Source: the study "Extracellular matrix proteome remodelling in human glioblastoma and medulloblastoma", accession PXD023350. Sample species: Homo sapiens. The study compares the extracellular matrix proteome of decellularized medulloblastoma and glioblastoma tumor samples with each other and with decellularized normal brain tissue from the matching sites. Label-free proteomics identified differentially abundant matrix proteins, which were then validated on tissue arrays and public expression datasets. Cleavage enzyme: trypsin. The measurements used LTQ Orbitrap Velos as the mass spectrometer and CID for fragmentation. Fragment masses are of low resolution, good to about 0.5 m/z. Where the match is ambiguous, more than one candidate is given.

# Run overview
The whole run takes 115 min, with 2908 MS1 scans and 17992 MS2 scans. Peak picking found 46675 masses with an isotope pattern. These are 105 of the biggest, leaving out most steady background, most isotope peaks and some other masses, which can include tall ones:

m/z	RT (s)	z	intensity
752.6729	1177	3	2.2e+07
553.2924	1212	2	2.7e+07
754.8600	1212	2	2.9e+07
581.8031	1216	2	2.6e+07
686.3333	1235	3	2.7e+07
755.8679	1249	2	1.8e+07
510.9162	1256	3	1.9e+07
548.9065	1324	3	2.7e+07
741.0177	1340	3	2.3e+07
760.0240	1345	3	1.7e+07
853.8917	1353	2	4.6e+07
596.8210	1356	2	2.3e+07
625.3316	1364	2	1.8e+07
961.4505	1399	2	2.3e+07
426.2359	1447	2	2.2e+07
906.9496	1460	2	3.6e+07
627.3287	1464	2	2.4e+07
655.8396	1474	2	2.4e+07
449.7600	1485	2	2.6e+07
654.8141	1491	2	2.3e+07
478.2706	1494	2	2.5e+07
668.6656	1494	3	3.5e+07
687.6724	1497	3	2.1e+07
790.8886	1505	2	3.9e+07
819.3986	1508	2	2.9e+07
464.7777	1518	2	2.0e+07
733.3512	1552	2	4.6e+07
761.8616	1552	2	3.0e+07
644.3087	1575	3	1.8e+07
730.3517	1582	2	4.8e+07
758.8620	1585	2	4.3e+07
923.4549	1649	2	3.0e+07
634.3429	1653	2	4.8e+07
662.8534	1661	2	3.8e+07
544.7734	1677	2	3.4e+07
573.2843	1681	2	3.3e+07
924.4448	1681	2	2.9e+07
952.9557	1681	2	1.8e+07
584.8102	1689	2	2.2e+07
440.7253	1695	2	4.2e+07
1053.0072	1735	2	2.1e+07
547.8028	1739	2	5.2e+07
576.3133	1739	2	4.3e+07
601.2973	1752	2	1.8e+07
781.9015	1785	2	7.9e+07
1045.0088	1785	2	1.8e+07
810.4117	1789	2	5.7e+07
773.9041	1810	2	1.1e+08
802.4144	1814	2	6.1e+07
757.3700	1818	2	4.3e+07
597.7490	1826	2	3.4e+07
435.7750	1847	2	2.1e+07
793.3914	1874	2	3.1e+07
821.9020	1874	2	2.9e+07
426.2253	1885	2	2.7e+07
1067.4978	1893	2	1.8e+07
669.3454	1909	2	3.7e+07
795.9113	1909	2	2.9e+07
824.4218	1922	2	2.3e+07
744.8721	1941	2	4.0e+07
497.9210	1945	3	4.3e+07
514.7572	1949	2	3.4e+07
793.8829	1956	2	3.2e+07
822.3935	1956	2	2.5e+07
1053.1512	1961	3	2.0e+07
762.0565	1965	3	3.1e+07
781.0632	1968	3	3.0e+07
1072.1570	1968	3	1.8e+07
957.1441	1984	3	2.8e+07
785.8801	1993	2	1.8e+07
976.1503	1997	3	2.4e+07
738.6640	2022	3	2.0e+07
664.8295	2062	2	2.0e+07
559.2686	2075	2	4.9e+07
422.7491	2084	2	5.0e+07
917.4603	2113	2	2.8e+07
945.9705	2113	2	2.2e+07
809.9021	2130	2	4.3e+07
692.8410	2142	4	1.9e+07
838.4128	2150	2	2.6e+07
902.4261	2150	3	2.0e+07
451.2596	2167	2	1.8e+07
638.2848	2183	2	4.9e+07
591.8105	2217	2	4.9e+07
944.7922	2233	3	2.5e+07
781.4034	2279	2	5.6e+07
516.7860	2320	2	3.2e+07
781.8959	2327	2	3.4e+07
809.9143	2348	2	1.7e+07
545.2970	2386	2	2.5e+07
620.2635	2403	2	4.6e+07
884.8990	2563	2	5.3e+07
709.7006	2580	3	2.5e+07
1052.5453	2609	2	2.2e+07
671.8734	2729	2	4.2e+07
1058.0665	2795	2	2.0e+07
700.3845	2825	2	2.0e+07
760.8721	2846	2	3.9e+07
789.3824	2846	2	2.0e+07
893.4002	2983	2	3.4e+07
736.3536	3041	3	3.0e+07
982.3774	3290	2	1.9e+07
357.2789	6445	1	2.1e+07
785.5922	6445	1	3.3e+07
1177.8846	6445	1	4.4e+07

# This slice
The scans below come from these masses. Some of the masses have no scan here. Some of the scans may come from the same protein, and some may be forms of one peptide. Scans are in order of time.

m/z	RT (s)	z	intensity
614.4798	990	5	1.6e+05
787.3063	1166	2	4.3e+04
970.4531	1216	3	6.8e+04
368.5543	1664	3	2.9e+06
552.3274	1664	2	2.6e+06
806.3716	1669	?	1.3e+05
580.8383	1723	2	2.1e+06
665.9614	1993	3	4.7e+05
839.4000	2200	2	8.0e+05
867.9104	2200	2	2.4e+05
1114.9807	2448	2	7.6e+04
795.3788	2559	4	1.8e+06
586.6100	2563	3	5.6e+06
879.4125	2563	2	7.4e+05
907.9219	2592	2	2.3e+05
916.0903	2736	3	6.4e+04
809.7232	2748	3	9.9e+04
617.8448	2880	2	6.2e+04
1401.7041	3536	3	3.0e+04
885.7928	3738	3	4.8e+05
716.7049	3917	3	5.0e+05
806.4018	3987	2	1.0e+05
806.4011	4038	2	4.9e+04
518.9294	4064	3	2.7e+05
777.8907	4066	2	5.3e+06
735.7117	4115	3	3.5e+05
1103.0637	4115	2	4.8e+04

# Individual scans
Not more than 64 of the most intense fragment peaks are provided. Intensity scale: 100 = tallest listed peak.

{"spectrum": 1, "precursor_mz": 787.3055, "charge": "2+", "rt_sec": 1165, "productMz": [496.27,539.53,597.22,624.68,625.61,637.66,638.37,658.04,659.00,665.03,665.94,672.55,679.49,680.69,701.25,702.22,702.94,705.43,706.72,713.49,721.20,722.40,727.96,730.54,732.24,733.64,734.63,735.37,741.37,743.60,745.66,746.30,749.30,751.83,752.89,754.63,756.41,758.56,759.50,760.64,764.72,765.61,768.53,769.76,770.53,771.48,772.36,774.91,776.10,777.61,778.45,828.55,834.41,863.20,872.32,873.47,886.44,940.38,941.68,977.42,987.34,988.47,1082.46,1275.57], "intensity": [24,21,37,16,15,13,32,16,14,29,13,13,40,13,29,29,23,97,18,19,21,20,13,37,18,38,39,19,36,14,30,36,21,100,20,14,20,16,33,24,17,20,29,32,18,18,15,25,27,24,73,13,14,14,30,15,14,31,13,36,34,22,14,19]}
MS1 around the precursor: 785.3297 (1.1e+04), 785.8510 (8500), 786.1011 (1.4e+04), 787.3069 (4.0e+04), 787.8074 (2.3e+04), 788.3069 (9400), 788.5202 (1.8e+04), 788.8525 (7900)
ID: [+57.0215]-GPSC[+57.0215]QDC[+57.0215]DTGYTR - 0.45
Fragment annotation: {"496.27": "y4", "597.22": "y5", "872.32": "y7", "987.34": "y8", "1275.57": "y10", "638.37": "y10^2", "730.54": "y12^2", "702.22": "b6", "977.42": "b8", "778.45": "precursor-18^2", "873.47": "y7 13C", "988.47": "y8 13C"}

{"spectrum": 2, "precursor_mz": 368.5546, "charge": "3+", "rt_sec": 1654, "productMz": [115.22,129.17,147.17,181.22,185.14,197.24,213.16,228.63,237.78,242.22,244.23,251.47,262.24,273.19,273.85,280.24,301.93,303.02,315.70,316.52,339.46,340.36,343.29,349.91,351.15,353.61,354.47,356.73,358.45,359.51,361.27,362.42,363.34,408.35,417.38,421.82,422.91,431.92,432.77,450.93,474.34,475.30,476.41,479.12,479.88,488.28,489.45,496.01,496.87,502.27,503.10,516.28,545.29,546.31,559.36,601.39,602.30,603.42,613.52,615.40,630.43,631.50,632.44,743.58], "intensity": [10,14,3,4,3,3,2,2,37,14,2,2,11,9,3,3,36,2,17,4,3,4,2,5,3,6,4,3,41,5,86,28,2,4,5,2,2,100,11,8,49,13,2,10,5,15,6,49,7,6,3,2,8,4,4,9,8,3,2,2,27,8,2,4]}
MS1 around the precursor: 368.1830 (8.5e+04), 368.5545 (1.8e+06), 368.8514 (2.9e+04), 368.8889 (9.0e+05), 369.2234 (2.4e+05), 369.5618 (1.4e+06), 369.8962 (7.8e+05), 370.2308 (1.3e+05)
ID: LKPYGALVDK - 0.99
Fragment annotation: {"147.17": "y1", "262.24": "y2", "361.27": "y3", "474.34": "y4", "237.78": "y4^2", "545.29": "y5", "273.19": "y5^2", "301.93": "y6^2", "431.92": "y8^2", "496.01": "y9^2", "242.22": "b2", "502.27": "b4", "559.36": "b5", "280.24": "b5^2", "630.43": "b6", "315.70": "b6^2", "743.58": "b7", "421.82": "b8^2", "479.12": "b9^2", "129.17": "y1-18", "343.29": "y3-18", "362.42": "y3 13C", "475.30": "y4 13C", "503.10": "b4 13C", "631.50": "b6 13C"}

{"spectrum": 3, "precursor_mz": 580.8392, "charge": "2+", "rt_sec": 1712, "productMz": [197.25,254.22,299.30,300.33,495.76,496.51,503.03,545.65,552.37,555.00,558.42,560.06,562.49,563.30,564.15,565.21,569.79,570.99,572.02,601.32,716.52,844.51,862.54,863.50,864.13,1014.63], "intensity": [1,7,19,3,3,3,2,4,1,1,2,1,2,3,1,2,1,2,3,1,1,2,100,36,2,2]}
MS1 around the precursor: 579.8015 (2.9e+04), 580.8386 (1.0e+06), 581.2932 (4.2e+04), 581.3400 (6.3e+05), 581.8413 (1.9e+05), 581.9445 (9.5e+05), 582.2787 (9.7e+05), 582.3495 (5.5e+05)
ID: [+57.0215]-LKPYGALVDK - 0.35
Fragment annotation: {"862.54": "y8", "495.76": "y9^2", "299.30": "b2", "1014.63": "b9", "572.02": "precursor-18^2", "863.50": "y8 13C"}

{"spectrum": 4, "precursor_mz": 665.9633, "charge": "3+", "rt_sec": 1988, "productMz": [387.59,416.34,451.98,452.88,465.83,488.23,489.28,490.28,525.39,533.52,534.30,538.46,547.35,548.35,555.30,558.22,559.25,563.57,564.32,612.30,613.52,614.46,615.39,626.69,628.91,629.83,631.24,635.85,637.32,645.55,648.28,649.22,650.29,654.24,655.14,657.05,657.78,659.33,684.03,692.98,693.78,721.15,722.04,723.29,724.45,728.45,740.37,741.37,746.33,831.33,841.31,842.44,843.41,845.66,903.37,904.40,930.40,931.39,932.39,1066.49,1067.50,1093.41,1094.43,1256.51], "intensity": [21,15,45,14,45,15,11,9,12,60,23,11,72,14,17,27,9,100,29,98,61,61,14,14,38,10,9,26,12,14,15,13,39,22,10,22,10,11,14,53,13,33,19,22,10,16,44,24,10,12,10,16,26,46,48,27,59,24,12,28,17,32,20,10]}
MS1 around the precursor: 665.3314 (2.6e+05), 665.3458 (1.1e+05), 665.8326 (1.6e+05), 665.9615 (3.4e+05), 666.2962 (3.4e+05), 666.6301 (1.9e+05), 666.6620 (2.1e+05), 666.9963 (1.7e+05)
ID: MSSFSYEPYYSTSYKR - 0.98
Fragment annotation: {"654.24": "y5", "845.66": "y13^2", "637.32": "y5-17", "723.29": "y6-18", "655.14": "y5 13C", "724.45": "y6-18 13C"}

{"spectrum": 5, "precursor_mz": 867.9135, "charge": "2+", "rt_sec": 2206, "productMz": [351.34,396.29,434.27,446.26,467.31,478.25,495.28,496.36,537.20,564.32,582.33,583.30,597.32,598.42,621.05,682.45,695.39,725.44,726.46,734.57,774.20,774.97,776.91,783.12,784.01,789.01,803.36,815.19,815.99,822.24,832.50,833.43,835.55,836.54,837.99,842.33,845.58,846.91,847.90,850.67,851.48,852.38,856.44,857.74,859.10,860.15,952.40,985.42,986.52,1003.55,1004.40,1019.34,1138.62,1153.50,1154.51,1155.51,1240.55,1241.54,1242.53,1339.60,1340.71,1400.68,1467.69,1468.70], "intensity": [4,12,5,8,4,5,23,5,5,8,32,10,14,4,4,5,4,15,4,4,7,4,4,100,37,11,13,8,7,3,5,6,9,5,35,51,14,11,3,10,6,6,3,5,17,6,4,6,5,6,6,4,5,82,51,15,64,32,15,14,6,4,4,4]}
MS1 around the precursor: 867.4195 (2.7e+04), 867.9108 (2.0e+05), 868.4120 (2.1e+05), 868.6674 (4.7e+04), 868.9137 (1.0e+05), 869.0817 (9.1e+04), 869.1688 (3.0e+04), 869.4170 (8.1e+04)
ID: [+57.0215]-LPQVSPADSGEYVC[+57.0215]R - 0.65
Fragment annotation: {"434.27": "y3", "597.32": "y4", "985.42": "y8", "1153.50": "y10", "1240.55": "y11", "1339.60": "y12", "1467.69": "y13", "783.12": "y14^2", "396.29": "b3", "495.28": "b4", "582.33": "b5", "952.40": "b9", "1138.62": "b11", "1400.68": "b13", "725.44": "y13-18^2", "478.25": "b4-17", "564.32": "b5-18", "467.31": "a4", "859.10": "precursor-18^2", "496.36": "b4 13C", "583.30": "b5 13C", "598.42": "y4 13C", "1154.51": "y10 13C", "1241.54": "y11 13C", "1340.71": "y12 13C", "1468.70": "y13 13C"}

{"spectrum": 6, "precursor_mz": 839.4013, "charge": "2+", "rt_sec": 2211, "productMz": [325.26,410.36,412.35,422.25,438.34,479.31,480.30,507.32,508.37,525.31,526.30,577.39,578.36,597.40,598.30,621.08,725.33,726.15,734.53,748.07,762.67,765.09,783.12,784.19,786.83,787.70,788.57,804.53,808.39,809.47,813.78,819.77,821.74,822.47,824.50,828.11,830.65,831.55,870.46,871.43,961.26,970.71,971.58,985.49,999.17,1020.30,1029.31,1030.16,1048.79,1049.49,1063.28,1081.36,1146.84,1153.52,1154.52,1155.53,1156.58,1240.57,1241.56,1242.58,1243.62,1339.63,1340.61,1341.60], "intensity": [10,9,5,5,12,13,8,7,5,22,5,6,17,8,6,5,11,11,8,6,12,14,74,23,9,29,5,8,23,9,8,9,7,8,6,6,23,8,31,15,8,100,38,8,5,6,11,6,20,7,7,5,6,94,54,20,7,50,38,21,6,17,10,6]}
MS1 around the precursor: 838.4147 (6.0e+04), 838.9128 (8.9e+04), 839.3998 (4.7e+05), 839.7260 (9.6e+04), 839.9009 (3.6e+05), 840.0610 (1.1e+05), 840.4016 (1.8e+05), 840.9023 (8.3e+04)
ID: LPQVSPADSGEYVC[+57.0215]R - 0.99
Fragment annotation: {"597.40": "y4", "870.46": "y7", "985.49": "y8", "1153.52": "y10", "577.39": "y10^2", "1240.57": "y11", "1339.63": "y12", "734.53": "y13^2", "783.12": "y14^2", "438.34": "b4", "525.31": "b5", "808.39": "b8", "725.33": "y13-18^2", "507.32": "b5-18", "410.36": "a4", "830.65": "precursor-18^2", "526.30": "b5 13C", "809.47": "b8 13C", "871.43": "y7 13C", "1154.52": "y10 13C", "1241.56": "y11 13C", "1340.61": "y12 13C"}

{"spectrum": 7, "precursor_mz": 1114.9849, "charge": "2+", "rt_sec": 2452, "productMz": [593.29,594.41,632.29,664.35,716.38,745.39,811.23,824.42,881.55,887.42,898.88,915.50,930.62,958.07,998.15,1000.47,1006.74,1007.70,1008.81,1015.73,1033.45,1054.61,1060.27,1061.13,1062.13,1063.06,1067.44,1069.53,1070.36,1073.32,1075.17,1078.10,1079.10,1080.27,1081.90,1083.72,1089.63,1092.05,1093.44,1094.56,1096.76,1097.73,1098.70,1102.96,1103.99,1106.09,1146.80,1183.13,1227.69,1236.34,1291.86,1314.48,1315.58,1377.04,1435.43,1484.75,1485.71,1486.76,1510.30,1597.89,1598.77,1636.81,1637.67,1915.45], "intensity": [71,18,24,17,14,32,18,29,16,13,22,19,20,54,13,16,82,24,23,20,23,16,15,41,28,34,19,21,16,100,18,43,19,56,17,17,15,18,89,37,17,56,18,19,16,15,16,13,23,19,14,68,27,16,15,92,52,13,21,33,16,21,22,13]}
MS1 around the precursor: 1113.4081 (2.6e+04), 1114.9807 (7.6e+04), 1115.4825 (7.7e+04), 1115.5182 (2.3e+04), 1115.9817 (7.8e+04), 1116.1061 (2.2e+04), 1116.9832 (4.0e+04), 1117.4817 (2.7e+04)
ID: [+57.0215]-C[+57.0215]PPGYIGLSC[+57.0215]QDC[+57.0215]APGYTR - 0.90
Fragment annotation: {"593.29": "y5", "664.35": "y6", "824.42": "y7", "1067.44": "y9", "1227.69": "y10", "1314.48": "y11", "1484.75": "y13", "1597.89": "y14", "958.07": "y17^2", "1006.74": "y18^2", "632.29": "b5", "745.39": "b6", "915.50": "b8", "1636.81": "b14", "887.42": "a8", "1106.09": "precursor-18^2", "594.41": "y5 13C", "1315.58": "y11 13C", "1485.71": "y13 13C", "1598.77": "y14 13C", "1637.67": "b14 13C"}

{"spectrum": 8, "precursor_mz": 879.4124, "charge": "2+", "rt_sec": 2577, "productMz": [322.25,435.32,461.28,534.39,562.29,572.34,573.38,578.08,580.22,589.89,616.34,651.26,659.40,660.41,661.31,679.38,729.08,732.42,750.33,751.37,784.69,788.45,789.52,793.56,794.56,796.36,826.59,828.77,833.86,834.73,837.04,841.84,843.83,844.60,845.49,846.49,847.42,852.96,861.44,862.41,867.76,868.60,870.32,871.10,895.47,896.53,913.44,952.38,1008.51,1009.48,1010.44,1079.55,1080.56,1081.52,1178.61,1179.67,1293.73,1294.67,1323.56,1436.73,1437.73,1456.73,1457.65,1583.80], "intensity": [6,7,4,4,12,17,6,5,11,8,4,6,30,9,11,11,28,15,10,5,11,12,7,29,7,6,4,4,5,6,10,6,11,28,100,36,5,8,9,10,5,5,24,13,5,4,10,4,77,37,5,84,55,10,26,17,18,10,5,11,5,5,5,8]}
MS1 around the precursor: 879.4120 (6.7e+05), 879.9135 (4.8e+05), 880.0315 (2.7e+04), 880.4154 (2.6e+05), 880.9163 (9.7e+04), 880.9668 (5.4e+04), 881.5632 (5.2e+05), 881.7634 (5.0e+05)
ID: TAEYDVAYGESHLFR - 0.99
Fragment annotation: {"322.25": "y2", "435.32": "y3", "572.34": "y4", "659.40": "y5", "788.45": "y6", "845.49": "y7", "1008.51": "y8", "1079.55": "y9", "1178.61": "y10", "589.89": "y10^2", "1293.73": "y11", "1456.73": "y12", "729.08": "y12^2", "793.56": "y13^2", "580.22": "b5", "679.38": "b6", "750.33": "b7", "913.44": "b8", "1323.56": "b12", "1436.73": "b13", "1583.80": "b14", "562.29": "b5-18", "661.31": "b6-18", "732.42": "b7-18", "895.47": "b8-18", "952.38": "b9-18", "651.26": "a6", "870.32": "precursor-18^2", "573.38": "y4 13C", "660.41": "y5 13C", "751.37": "b7 13C", "789.52": "y6 13C", "846.49": "y7 13C", "1009.48": "y8 13C", "1080.56": "y9 13C", "1179.67": "y10 13C", "1294.67": "y11 13C", "1437.73": "b13 13C"}

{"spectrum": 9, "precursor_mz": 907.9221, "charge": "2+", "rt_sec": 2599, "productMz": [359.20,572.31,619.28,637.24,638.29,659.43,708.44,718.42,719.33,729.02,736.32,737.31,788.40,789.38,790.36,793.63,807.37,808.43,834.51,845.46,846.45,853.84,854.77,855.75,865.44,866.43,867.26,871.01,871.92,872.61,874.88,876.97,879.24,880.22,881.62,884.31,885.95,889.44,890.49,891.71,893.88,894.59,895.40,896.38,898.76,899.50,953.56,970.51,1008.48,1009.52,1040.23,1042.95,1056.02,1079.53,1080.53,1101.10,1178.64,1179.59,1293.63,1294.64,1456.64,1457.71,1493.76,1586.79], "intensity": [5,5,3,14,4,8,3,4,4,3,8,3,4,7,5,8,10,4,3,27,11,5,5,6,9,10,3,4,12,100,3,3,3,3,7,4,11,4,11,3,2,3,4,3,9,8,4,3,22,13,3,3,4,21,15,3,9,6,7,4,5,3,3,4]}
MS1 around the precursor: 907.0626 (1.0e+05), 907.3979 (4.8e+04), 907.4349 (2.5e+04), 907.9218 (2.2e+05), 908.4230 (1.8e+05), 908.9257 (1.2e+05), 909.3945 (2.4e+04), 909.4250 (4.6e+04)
Relative to scan 8, the neutral mass is about 57.02 Da heavier. Recurring here: that scan's y7, y8, y9, y10, y11, y12, y12^2 and y13^2. Shifted by that mass: that scan's b5 to 637.24, b6 to 736.32, b7 to 807.37, b8 to 970.51, b13 to 1493.76.
ID: [+57.0215]-TAEYDVAYGESHLFR - 0.65
Fragment annotation: {"572.31": "y4", "659.43": "y5", "788.40": "y6", "845.46": "y7", "1008.48": "y8", "1079.53": "y9", "1178.64": "y10", "1293.63": "y11", "1456.64": "y12", "729.02": "y12^2", "793.63": "y13^2", "359.20": "b3", "637.24": "b5", "736.32": "b6", "807.37": "b7", "970.51": "b8", "1493.76": "b13", "619.28": "b5-18", "718.42": "b6-18", "789.38": "b7-18", "708.44": "a6", "898.76": "precursor-18^2", "638.29": "b5 13C", "737.31": "b6 13C", "808.43": "b7 13C", "846.45": "y7 13C", "1009.52": "y8 13C", "1080.53": "y9 13C", "1179.59": "y10 13C", "1294.64": "y11 13C", "1457.71": "y12 13C"}

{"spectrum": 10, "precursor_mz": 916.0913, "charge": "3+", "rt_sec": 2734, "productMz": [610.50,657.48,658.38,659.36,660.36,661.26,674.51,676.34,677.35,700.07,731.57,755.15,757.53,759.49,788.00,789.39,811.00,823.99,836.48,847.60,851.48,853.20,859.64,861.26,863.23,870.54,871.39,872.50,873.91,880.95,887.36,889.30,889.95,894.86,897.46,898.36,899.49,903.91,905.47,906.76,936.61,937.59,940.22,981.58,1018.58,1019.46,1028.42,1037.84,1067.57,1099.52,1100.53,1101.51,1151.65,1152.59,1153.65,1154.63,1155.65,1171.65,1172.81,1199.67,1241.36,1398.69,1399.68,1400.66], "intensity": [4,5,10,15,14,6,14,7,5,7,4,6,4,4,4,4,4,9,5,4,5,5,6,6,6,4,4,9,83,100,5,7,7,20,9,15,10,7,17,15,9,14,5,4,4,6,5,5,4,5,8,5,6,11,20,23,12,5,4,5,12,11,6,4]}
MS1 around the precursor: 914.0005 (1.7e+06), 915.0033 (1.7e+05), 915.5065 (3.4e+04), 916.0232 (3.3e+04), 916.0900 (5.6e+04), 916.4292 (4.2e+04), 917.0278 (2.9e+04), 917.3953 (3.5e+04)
ID: HQGSELHFPSVQPSDAGVYIC[+57.0215]TC[+57.0215]R selected as M+1 - 0.75
Fragment annotation: {"872.50": "y6", "1028.42": "y8", "1099.52": "y9", "1398.69": "y12", "700.07": "y12^2", "905.47": "y16^2", "789.39": "b7", "936.61": "b8", "674.51": "b12^2", "823.99": "b15^2", "859.64": "b16^2", "937.59": "b18^2", "1399.68": "y12 13C"}

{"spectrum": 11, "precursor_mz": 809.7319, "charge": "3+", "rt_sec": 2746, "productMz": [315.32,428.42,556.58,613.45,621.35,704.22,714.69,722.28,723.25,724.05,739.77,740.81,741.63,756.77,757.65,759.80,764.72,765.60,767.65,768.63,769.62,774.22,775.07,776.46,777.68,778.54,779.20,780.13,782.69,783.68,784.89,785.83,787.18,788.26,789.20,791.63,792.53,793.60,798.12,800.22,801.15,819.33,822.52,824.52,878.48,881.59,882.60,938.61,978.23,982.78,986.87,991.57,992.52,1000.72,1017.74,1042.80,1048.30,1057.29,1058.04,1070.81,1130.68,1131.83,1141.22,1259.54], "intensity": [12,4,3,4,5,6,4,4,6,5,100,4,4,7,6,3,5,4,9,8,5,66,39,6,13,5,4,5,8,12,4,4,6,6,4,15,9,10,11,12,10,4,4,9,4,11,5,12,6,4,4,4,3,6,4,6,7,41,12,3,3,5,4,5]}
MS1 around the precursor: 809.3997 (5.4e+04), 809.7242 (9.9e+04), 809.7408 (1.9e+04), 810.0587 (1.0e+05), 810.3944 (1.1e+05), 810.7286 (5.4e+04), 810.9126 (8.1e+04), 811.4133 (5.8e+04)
ID: [+57.0215]-C[+57.0215]SATGSPTPTLEWTGGPGGQLPAK - 0.35
Fragment annotation: {"315.32": "y3", "428.42": "y4", "556.58": "y5", "613.45": "y6", "767.65": "y8", "824.52": "y9", "881.59": "y10", "982.78": "y11", "756.77": "y15^2", "621.35": "b6", "819.33": "b8", "1130.68": "b11", "1259.54": "b12", "774.22": "b14^2", "1000.72": "b20^2", "1057.29": "b21^2", "1141.22": "b23^2", "938.61": "y19-18^2", "793.60": "b15-18^2", "882.60": "y10 13C"}

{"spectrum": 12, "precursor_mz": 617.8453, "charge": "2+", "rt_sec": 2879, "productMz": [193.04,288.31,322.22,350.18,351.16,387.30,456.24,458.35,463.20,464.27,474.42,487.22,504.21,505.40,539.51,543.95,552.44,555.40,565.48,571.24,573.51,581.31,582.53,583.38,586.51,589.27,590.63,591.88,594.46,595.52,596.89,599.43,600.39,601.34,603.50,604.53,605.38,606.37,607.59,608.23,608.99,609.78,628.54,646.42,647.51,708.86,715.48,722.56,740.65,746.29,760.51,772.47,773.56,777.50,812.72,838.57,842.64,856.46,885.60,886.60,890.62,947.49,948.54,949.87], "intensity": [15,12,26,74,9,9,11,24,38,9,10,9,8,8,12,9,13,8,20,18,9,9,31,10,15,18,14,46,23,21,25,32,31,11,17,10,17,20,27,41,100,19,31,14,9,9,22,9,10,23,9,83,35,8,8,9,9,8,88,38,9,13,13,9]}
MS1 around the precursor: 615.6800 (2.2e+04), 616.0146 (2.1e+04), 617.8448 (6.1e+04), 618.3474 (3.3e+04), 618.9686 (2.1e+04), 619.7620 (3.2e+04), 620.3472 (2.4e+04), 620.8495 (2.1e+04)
ID: [+57.0215]-YELGSGLAVLR - 0.65; else YE[+57.0215]LGSGLAVLR - 0.05
Too few site-determining ions to place the modification firmly.
Fragment annotation (best match): {"288.31": "y2", "387.30": "y3", "458.35": "y4", "628.54": "y6", "715.48": "y7", "772.47": "y8", "885.60": "y9", "350.18": "b2", "463.20": "b3", "777.50": "b7", "947.49": "b9", "589.27": "b5-18", "646.42": "b6-18", "193.04": "a1", "322.22": "a2", "608.99": "precursor-18^2", "351.16": "b2 13C", "464.27": "b3 13C", "773.56": "y8 13C", "886.60": "y9 13C"}

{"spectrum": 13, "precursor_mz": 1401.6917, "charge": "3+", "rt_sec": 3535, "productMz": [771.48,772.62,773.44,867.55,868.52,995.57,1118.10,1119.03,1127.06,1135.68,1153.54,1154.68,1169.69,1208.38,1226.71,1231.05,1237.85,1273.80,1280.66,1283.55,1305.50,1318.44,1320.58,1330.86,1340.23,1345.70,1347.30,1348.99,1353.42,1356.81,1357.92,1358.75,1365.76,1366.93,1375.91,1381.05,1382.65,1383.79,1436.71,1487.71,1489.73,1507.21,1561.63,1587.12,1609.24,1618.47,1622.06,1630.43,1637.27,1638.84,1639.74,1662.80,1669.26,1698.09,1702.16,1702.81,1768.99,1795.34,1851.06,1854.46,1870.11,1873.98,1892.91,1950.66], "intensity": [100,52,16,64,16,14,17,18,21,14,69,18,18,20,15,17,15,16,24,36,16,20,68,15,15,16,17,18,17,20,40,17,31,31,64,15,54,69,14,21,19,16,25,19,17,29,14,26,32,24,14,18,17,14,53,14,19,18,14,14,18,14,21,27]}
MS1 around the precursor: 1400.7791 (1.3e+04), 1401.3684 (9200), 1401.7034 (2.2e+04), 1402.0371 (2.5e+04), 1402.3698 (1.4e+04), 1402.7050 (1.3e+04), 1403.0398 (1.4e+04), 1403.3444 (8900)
ID: YTLSYTAGPQGSPLSDPDVQITGNN[+0.9840]IM[+15.9949]LVASQPALQGPER - 0.20; else YTLSYTAGPQGSPLSDPDVQITGN[+0.9840]NIM[+15.9949]LVASQPALQGPER - 0.10; else YTLSYTAGPQGSPLSDPDVQ[+0.9840]ITGNNIM[+15.9949]LVASQPALQGPER - 0.10; else YTLSYTAGPQGSPLSDPDVQITGNNIM[+15.9949]LVASQPALQGPER selected as M+1 - 0.10
Fragment annotation (best match): {"867.55": "y8", "995.57": "y9", "1153.54": "y11", "1365.76": "y13", "1283.55": "y24^2", "1489.73": "y28^2", "1702.16": "y33^2", "1870.11": "y36^2", "1226.71": "b12", "1436.71": "b14", "1638.84": "b16", "1851.06": "b18", "1669.26": "b32^2", "1950.66": "b38^2", "1135.68": "y11-18", "1280.66": "b25-18^2", "1892.91": "b37-18^2", "1561.63": "y30^2 or b30^2", "868.52": "y8 13C", "1154.68": "y11 13C", "1366.93": "y13 13C", "1639.74": "b16 13C"}

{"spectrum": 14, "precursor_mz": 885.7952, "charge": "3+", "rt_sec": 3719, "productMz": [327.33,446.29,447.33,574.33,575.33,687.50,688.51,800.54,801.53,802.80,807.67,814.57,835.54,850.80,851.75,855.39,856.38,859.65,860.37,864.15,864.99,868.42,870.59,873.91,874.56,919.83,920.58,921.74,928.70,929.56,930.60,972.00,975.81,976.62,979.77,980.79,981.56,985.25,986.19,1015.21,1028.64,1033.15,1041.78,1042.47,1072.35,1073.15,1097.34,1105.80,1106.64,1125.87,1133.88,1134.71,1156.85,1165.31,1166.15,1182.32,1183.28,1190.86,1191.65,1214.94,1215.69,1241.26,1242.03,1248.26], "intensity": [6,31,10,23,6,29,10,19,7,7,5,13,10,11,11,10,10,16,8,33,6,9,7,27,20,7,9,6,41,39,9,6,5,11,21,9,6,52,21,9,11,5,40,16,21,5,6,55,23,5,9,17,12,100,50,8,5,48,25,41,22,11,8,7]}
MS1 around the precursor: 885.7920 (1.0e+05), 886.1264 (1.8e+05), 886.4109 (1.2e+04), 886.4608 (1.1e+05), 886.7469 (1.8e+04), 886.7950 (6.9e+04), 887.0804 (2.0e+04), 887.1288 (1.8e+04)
ID: NLVWNAGALH[+57.0215]YSDEVEIIQGLTR - 0.50; else NLVWNAGALHYSD[+57.0215]EVEIIQGLTR - 0.15; else NLVWNAGALHYSDE[+57.0215]VEIIQGLTR - 0.05
Too few site-determining ions to place the modification firmly.
Fragment annotation (best match): {"446.29": "y4", "574.33": "y5", "687.50": "y6", "800.54": "y7", "929.56": "y8", "1028.64": "y9", "979.77": "y17^2", "1015.21": "y18^2", "1072.35": "y19^2", "1165.31": "y20^2", "1214.94": "y21^2", "327.33": "b3", "814.57": "b14^2", "864.15": "b15^2", "928.70": "b16^2", "985.25": "b17^2", "1041.78": "b18^2", "1105.80": "b19^2", "1190.86": "b21^2", "1241.26": "b22^2", "855.39": "b15-17^2 or b15-18^2", "447.33": "y4 13C", "575.33": "y5 13C", "688.51": "y6 13C", "801.53": "y7 13C", "930.60": "y8 13C"}

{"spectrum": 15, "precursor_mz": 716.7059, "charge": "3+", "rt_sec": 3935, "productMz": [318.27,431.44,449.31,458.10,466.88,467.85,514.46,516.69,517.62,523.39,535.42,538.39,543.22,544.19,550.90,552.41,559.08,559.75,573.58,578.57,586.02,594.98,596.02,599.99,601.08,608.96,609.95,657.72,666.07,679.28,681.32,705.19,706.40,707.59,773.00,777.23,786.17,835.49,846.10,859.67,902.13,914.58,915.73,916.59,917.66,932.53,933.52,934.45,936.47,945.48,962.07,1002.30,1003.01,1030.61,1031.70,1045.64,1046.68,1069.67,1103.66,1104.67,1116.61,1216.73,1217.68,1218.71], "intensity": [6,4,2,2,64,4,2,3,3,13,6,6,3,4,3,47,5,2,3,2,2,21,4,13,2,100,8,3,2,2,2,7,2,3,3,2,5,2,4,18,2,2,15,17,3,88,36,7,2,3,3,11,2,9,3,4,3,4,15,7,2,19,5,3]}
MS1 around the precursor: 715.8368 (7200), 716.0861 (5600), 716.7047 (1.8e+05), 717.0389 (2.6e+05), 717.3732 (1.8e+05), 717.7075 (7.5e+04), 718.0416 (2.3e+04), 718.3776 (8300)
ID: FLVHDSFWALPEQFLGNK - 0.99
Fragment annotation: {"318.27": "y3", "431.44": "y4", "578.57": "y5", "835.49": "y7", "932.53": "y8", "466.88": "y8^2", "1045.64": "y9", "523.39": "y9^2", "1116.61": "y10", "559.08": "y10^2", "1103.66": "b9", "552.41": "b9^2", "1216.73": "b10", "608.96": "b10^2", "786.17": "b13^2", "859.67": "b14^2", "914.58": "y8-18", "599.99": "b10-18^2", "915.73": "y8-17 or b15^2", "933.52": "y8 13C", "1046.68": "y9 13C", "1104.67": "b9 13C", "1217.68": "b10 13C"}

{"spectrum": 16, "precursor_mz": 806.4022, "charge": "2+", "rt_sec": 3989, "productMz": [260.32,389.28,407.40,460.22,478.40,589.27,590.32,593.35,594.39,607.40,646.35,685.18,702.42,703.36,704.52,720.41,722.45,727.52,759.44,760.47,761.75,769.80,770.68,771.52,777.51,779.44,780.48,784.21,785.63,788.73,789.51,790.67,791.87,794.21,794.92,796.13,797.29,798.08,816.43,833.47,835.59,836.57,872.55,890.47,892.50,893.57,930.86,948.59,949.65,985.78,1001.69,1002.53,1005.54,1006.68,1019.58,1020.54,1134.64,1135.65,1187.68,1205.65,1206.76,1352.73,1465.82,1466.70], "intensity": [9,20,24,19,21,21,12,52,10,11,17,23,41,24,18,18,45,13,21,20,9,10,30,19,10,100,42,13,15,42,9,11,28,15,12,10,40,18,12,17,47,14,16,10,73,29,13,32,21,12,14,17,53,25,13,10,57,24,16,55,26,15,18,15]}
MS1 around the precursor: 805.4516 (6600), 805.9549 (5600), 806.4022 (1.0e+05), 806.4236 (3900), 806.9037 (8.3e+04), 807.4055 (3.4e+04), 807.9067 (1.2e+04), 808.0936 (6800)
ID: ENYAELLE[+57.0215]DAFLK - 0.70
Fragment annotation: {"260.32": "y2", "407.40": "y3", "593.35": "y5", "779.44": "y6", "892.50": "y7", "1005.54": "y8", "1134.64": "y9", "685.18": "y11^2", "607.40": "b5", "720.41": "b6", "833.47": "b7", "1019.58": "b8", "1352.73": "b11", "1465.82": "b12", "460.22": "b4-18", "589.27": "b5-18", "702.42": "b6-18", "816.43": "b7-17", "1002.53": "b8-17", "389.28": "b3-18 or y3-18", "478.40": "y4 or b4", "1187.68": "b10-18 or y10-18", "1205.65": "y10 or b10", "797.29": "precursor-18^2", "594.39": "y5 13C", "780.48": "y6 13C", "893.57": "y7 13C", "1006.68": "y8 13C", "1020.54": "b8 13C", "1135.65": "y9 13C", "1466.70": "b12 13C"}

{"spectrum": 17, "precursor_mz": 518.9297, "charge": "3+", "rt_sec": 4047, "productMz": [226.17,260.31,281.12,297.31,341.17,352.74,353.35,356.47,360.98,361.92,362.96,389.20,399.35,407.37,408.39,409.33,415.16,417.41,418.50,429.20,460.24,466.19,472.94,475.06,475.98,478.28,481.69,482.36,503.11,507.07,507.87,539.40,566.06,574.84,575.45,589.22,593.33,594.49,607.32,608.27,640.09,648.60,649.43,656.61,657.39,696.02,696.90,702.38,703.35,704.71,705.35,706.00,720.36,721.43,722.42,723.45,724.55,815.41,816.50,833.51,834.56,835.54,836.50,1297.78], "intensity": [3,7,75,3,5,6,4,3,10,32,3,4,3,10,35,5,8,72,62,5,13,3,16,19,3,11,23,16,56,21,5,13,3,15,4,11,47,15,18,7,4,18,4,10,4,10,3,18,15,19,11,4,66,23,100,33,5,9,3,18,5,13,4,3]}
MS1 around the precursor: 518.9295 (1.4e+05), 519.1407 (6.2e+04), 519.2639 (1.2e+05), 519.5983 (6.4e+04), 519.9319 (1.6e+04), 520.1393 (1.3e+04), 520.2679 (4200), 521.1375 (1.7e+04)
ID: ENYAELLEDAFLK - 0.99
Fragment annotation: {"260.31": "y2", "407.37": "y3", "593.33": "y5", "297.31": "y5^2", "722.42": "y6", "361.92": "y6^2", "835.54": "y7", "475.06": "y8^2", "656.61": "y11^2", "607.32": "b5", "720.36": "b6", "360.98": "b6^2", "833.51": "b7", "417.41": "b7^2", "481.69": "b8^2", "648.60": "b11^2", "226.17": "b2-18", "389.20": "b3-18", "460.24": "b4-18", "589.22": "b5-18", "702.38": "b6-18", "815.41": "b7-18", "408.39": "b7-18^2", "472.94": "b8-18^2", "696.02": "b12-18^2", "478.28": "b4 or y4", "539.40": "b9^2 or y9^2", "574.84": "y10^2 or b10^2", "594.49": "y5 13C", "608.27": "b5 13C", "721.43": "b6 13C", "723.45": "y6 13C", "816.50": "b7-18 13C", "834.56": "b7 13C", "836.50": "y7 13C"}

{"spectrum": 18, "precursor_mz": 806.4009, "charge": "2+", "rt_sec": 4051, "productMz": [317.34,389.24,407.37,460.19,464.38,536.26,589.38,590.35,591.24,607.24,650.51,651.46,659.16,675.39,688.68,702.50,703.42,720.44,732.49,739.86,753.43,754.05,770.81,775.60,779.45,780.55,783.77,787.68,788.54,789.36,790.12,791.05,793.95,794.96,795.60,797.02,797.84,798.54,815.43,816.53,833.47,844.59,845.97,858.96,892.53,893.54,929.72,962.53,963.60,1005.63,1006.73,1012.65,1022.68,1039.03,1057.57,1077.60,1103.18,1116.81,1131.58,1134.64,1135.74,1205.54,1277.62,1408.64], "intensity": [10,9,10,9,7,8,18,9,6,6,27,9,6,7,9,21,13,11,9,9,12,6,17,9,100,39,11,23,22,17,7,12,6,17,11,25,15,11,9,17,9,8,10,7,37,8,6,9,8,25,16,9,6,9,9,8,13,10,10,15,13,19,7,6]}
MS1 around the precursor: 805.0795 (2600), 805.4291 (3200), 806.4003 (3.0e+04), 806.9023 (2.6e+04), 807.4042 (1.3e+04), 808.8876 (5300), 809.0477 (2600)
ID: no confident match

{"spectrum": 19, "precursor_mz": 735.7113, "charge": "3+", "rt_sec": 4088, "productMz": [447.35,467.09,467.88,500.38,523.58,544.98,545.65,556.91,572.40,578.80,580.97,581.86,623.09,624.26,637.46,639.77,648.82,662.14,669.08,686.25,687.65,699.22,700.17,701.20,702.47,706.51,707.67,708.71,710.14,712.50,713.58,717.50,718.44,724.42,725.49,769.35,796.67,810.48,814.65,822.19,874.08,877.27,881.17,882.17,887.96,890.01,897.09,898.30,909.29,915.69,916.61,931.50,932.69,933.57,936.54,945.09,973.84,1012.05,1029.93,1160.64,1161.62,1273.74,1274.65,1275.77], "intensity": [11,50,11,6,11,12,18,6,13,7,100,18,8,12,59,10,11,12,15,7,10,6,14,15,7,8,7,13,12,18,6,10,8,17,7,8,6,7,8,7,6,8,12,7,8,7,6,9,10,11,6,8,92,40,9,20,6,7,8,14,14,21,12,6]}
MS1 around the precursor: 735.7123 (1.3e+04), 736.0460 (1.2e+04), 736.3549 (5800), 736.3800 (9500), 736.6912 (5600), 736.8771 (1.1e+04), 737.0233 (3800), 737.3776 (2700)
Against scan 15, this peptide measures about 57.02 Da heavier. The peaks in common include that scan's y8, y8^2 and y9^2. Moved by the same mass, divided by the ion's charge: that scan's b9 to 1160.64, b9^2 to 580.97, b10 to 1273.74, b10^2 to 637.46, b13^2 to 814.65.
ID: [+57.0215]-FLVHDSFWALPEQFLGNK - 0.55; else FLVH[+57.0215]DSFWALPEQFLGNK - 0.15
Too few site-determining ions to place the modification firmly.
Fragment annotation (best match): {"706.51": "y6", "932.69": "y8", "467.09": "y8^2", "523.58": "y9^2", "769.35": "y13^2", "545.65": "b8^2", "1160.64": "b9", "580.97": "b9^2", "1273.74": "b10", "637.46": "b10^2", "686.25": "b11^2", "814.65": "b13^2", "887.96": "b14^2", "1029.93": "b17^2", "933.57": "y8 13C", "1274.65": "b10 13C"}

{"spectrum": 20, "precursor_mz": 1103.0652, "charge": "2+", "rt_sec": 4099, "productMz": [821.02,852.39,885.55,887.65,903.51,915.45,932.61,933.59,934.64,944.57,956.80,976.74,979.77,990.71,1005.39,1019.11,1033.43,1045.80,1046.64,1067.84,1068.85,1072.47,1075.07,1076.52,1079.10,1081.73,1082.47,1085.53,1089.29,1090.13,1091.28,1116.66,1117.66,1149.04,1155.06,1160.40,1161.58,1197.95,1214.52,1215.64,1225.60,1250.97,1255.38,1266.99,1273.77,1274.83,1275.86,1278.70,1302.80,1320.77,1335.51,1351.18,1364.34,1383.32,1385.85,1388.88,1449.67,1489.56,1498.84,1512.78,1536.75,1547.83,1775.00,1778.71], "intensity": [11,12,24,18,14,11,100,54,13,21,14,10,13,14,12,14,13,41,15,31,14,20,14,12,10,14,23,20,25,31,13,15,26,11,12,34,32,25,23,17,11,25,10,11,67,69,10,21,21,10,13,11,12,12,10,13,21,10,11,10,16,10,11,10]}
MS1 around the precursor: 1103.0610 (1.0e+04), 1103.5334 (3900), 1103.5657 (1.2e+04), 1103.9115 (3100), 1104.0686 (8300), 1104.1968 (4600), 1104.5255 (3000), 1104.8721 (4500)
ID: [+57.0215]-FLVHDSFWALPEQFLGNK - 0.35
Fragment annotation: {"932.61": "y8", "1045.80": "y9", "1116.66": "y10", "1302.80": "y11", "1449.67": "y12", "1536.75": "y13", "903.51": "b7", "1160.40": "b9", "1273.77": "b10", "1775.00": "b14", "915.45": "y8-17", "885.55": "b7-18", "944.57": "y16^2 or b15^2", "933.59": "y8 13C", "1046.64": "y9 13C"}

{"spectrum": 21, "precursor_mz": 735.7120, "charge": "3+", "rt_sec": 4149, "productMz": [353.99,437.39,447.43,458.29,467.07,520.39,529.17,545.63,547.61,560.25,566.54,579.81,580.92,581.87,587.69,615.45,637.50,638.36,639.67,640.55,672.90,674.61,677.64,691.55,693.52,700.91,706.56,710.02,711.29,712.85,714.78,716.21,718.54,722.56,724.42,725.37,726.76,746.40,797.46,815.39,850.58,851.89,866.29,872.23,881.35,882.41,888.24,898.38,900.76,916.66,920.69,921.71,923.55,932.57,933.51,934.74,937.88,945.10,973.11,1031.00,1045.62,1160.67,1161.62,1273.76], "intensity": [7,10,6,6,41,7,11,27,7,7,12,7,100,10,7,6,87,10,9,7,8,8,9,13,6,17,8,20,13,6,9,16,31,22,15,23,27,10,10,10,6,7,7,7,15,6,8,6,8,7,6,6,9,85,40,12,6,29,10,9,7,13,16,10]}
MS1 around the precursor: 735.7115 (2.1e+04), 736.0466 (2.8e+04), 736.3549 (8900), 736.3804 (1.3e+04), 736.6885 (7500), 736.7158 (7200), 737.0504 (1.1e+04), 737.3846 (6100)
ID: FLVH[+57.0215]DSFWALPEQFLGNK - 0.25; else [+57.0215]-FLVHDSFWALPEQFLGNK - 0.10; else FLVHD[+57.0215]SFWALPEQFLGNK - 0.05
Too few site-determining ions to place the modification firmly.
Fragment annotation (best match): {"706.56": "y6", "353.99": "y6^2", "932.57": "y8", "467.07": "y8^2", "1045.62": "y9", "725.37": "y12^2", "923.55": "y15^2", "1160.67": "b9", "580.92": "b9^2", "1273.76": "b10", "637.50": "b10^2", "888.24": "b14^2", "560.25": "y5-18", "973.11": "y16^2 or b16^2", "933.51": "y8 13C"}

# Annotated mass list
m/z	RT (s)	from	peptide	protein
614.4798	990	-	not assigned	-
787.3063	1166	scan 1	[+57.0215]-GPSC[+57.0215]QDC[+57.0215]DTGYTR (only a guess)	HSPG2, if the peptide is right
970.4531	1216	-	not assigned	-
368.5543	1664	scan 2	LKPYGALVDK	COL6A1
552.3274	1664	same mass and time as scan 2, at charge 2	LKPYGALVDK	COL6A1
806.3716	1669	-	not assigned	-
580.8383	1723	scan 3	[+57.0215]-LKPYGALVDK (only a guess)	COL6A1, if the peptide is right
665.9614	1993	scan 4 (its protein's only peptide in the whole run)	MSSFSYEPYYSTSYKR	NEFL (rests on one peptide)
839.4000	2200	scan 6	LPQVSPADSGEYVC[+57.0215]R	HSPG2
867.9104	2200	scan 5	[+57.0215]-LPQVSPADSGEYVC[+57.0215]R (uncertain)	HSPG2, if the peptide is right
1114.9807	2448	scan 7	[+57.0215]-C[+57.0215]PPGYIGLSC[+57.0215]QDC[+57.0215]APGYTR	HSPG2
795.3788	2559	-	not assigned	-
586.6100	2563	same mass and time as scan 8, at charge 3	TAEYDVAYGESHLFR	COL6A1
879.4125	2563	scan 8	TAEYDVAYGESHLFR	COL6A1
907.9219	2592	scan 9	[+57.0215]-TAEYDVAYGESHLFR (uncertain)	COL6A1, if the peptide is right
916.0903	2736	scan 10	HQGSELHFPSVQPSDAGVYIC[+57.0215]TC[+57.0215]R selected as M+1 (uncertain)	HSPG2, if the peptide is right
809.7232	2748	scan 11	[+57.0215]-C[+57.0215]SATGSPTPTLEWTGGPGGQLPAK (only a guess)	HSPG2, if the peptide is right
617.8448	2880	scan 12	[+57.0215]-YELGSGLAVLR (uncertain)	HSPG2, if the peptide is right
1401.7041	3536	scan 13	YTLSYTAGPQGSPLSDPDVQITGNN[+0.9840]IM[+15.9949]LVASQPALQGPER (only a guess)	HSPG2, if the peptide is right
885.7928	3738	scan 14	NLVWNAGALH[+57.0215]YSDEVEIIQGLTR (uncertain)	COL6A1, if the peptide is right
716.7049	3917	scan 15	FLVHDSFWALPEQFLGNK	HSPG2
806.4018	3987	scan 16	ENYAELLE[+57.0215]DAFLK (uncertain)	COL6A1, if the peptide is right
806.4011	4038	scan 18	not assigned	-
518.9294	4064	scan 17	ENYAELLEDAFLK	COL6A1
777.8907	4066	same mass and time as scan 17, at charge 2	ENYAELLEDAFLK	COL6A1
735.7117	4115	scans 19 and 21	[+57.0215]-FLVHDSFWALPEQFLGNK (uncertain)	HSPG2, if the peptide is right
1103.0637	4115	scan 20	[+57.0215]-FLVHDSFWALPEQFLGNK (only a guess)	HSPG2, if the peptide is right

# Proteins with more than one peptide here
- Scans 2, 8 and 17: 3 peptides of Collagen alpha-1(VI) chain (COL6A1, P12109). These scans cover residues 52-61, 791-803 and 991-1005 of its 1028 residues. Scans 3, 9, 14 and 16 may belong here too.
- Scans 6, 7 and 15: 3 peptides of Basement membrane-specific heparan sulfate proteoglycan core protein (HSPG2, P98160). These scans cover residues 589-606, 1532-1550 and 2104-2118 of its 4391 residues. Scans 1, 5, 10, 11, 12, 13, 19, 20 and 21 may belong here too.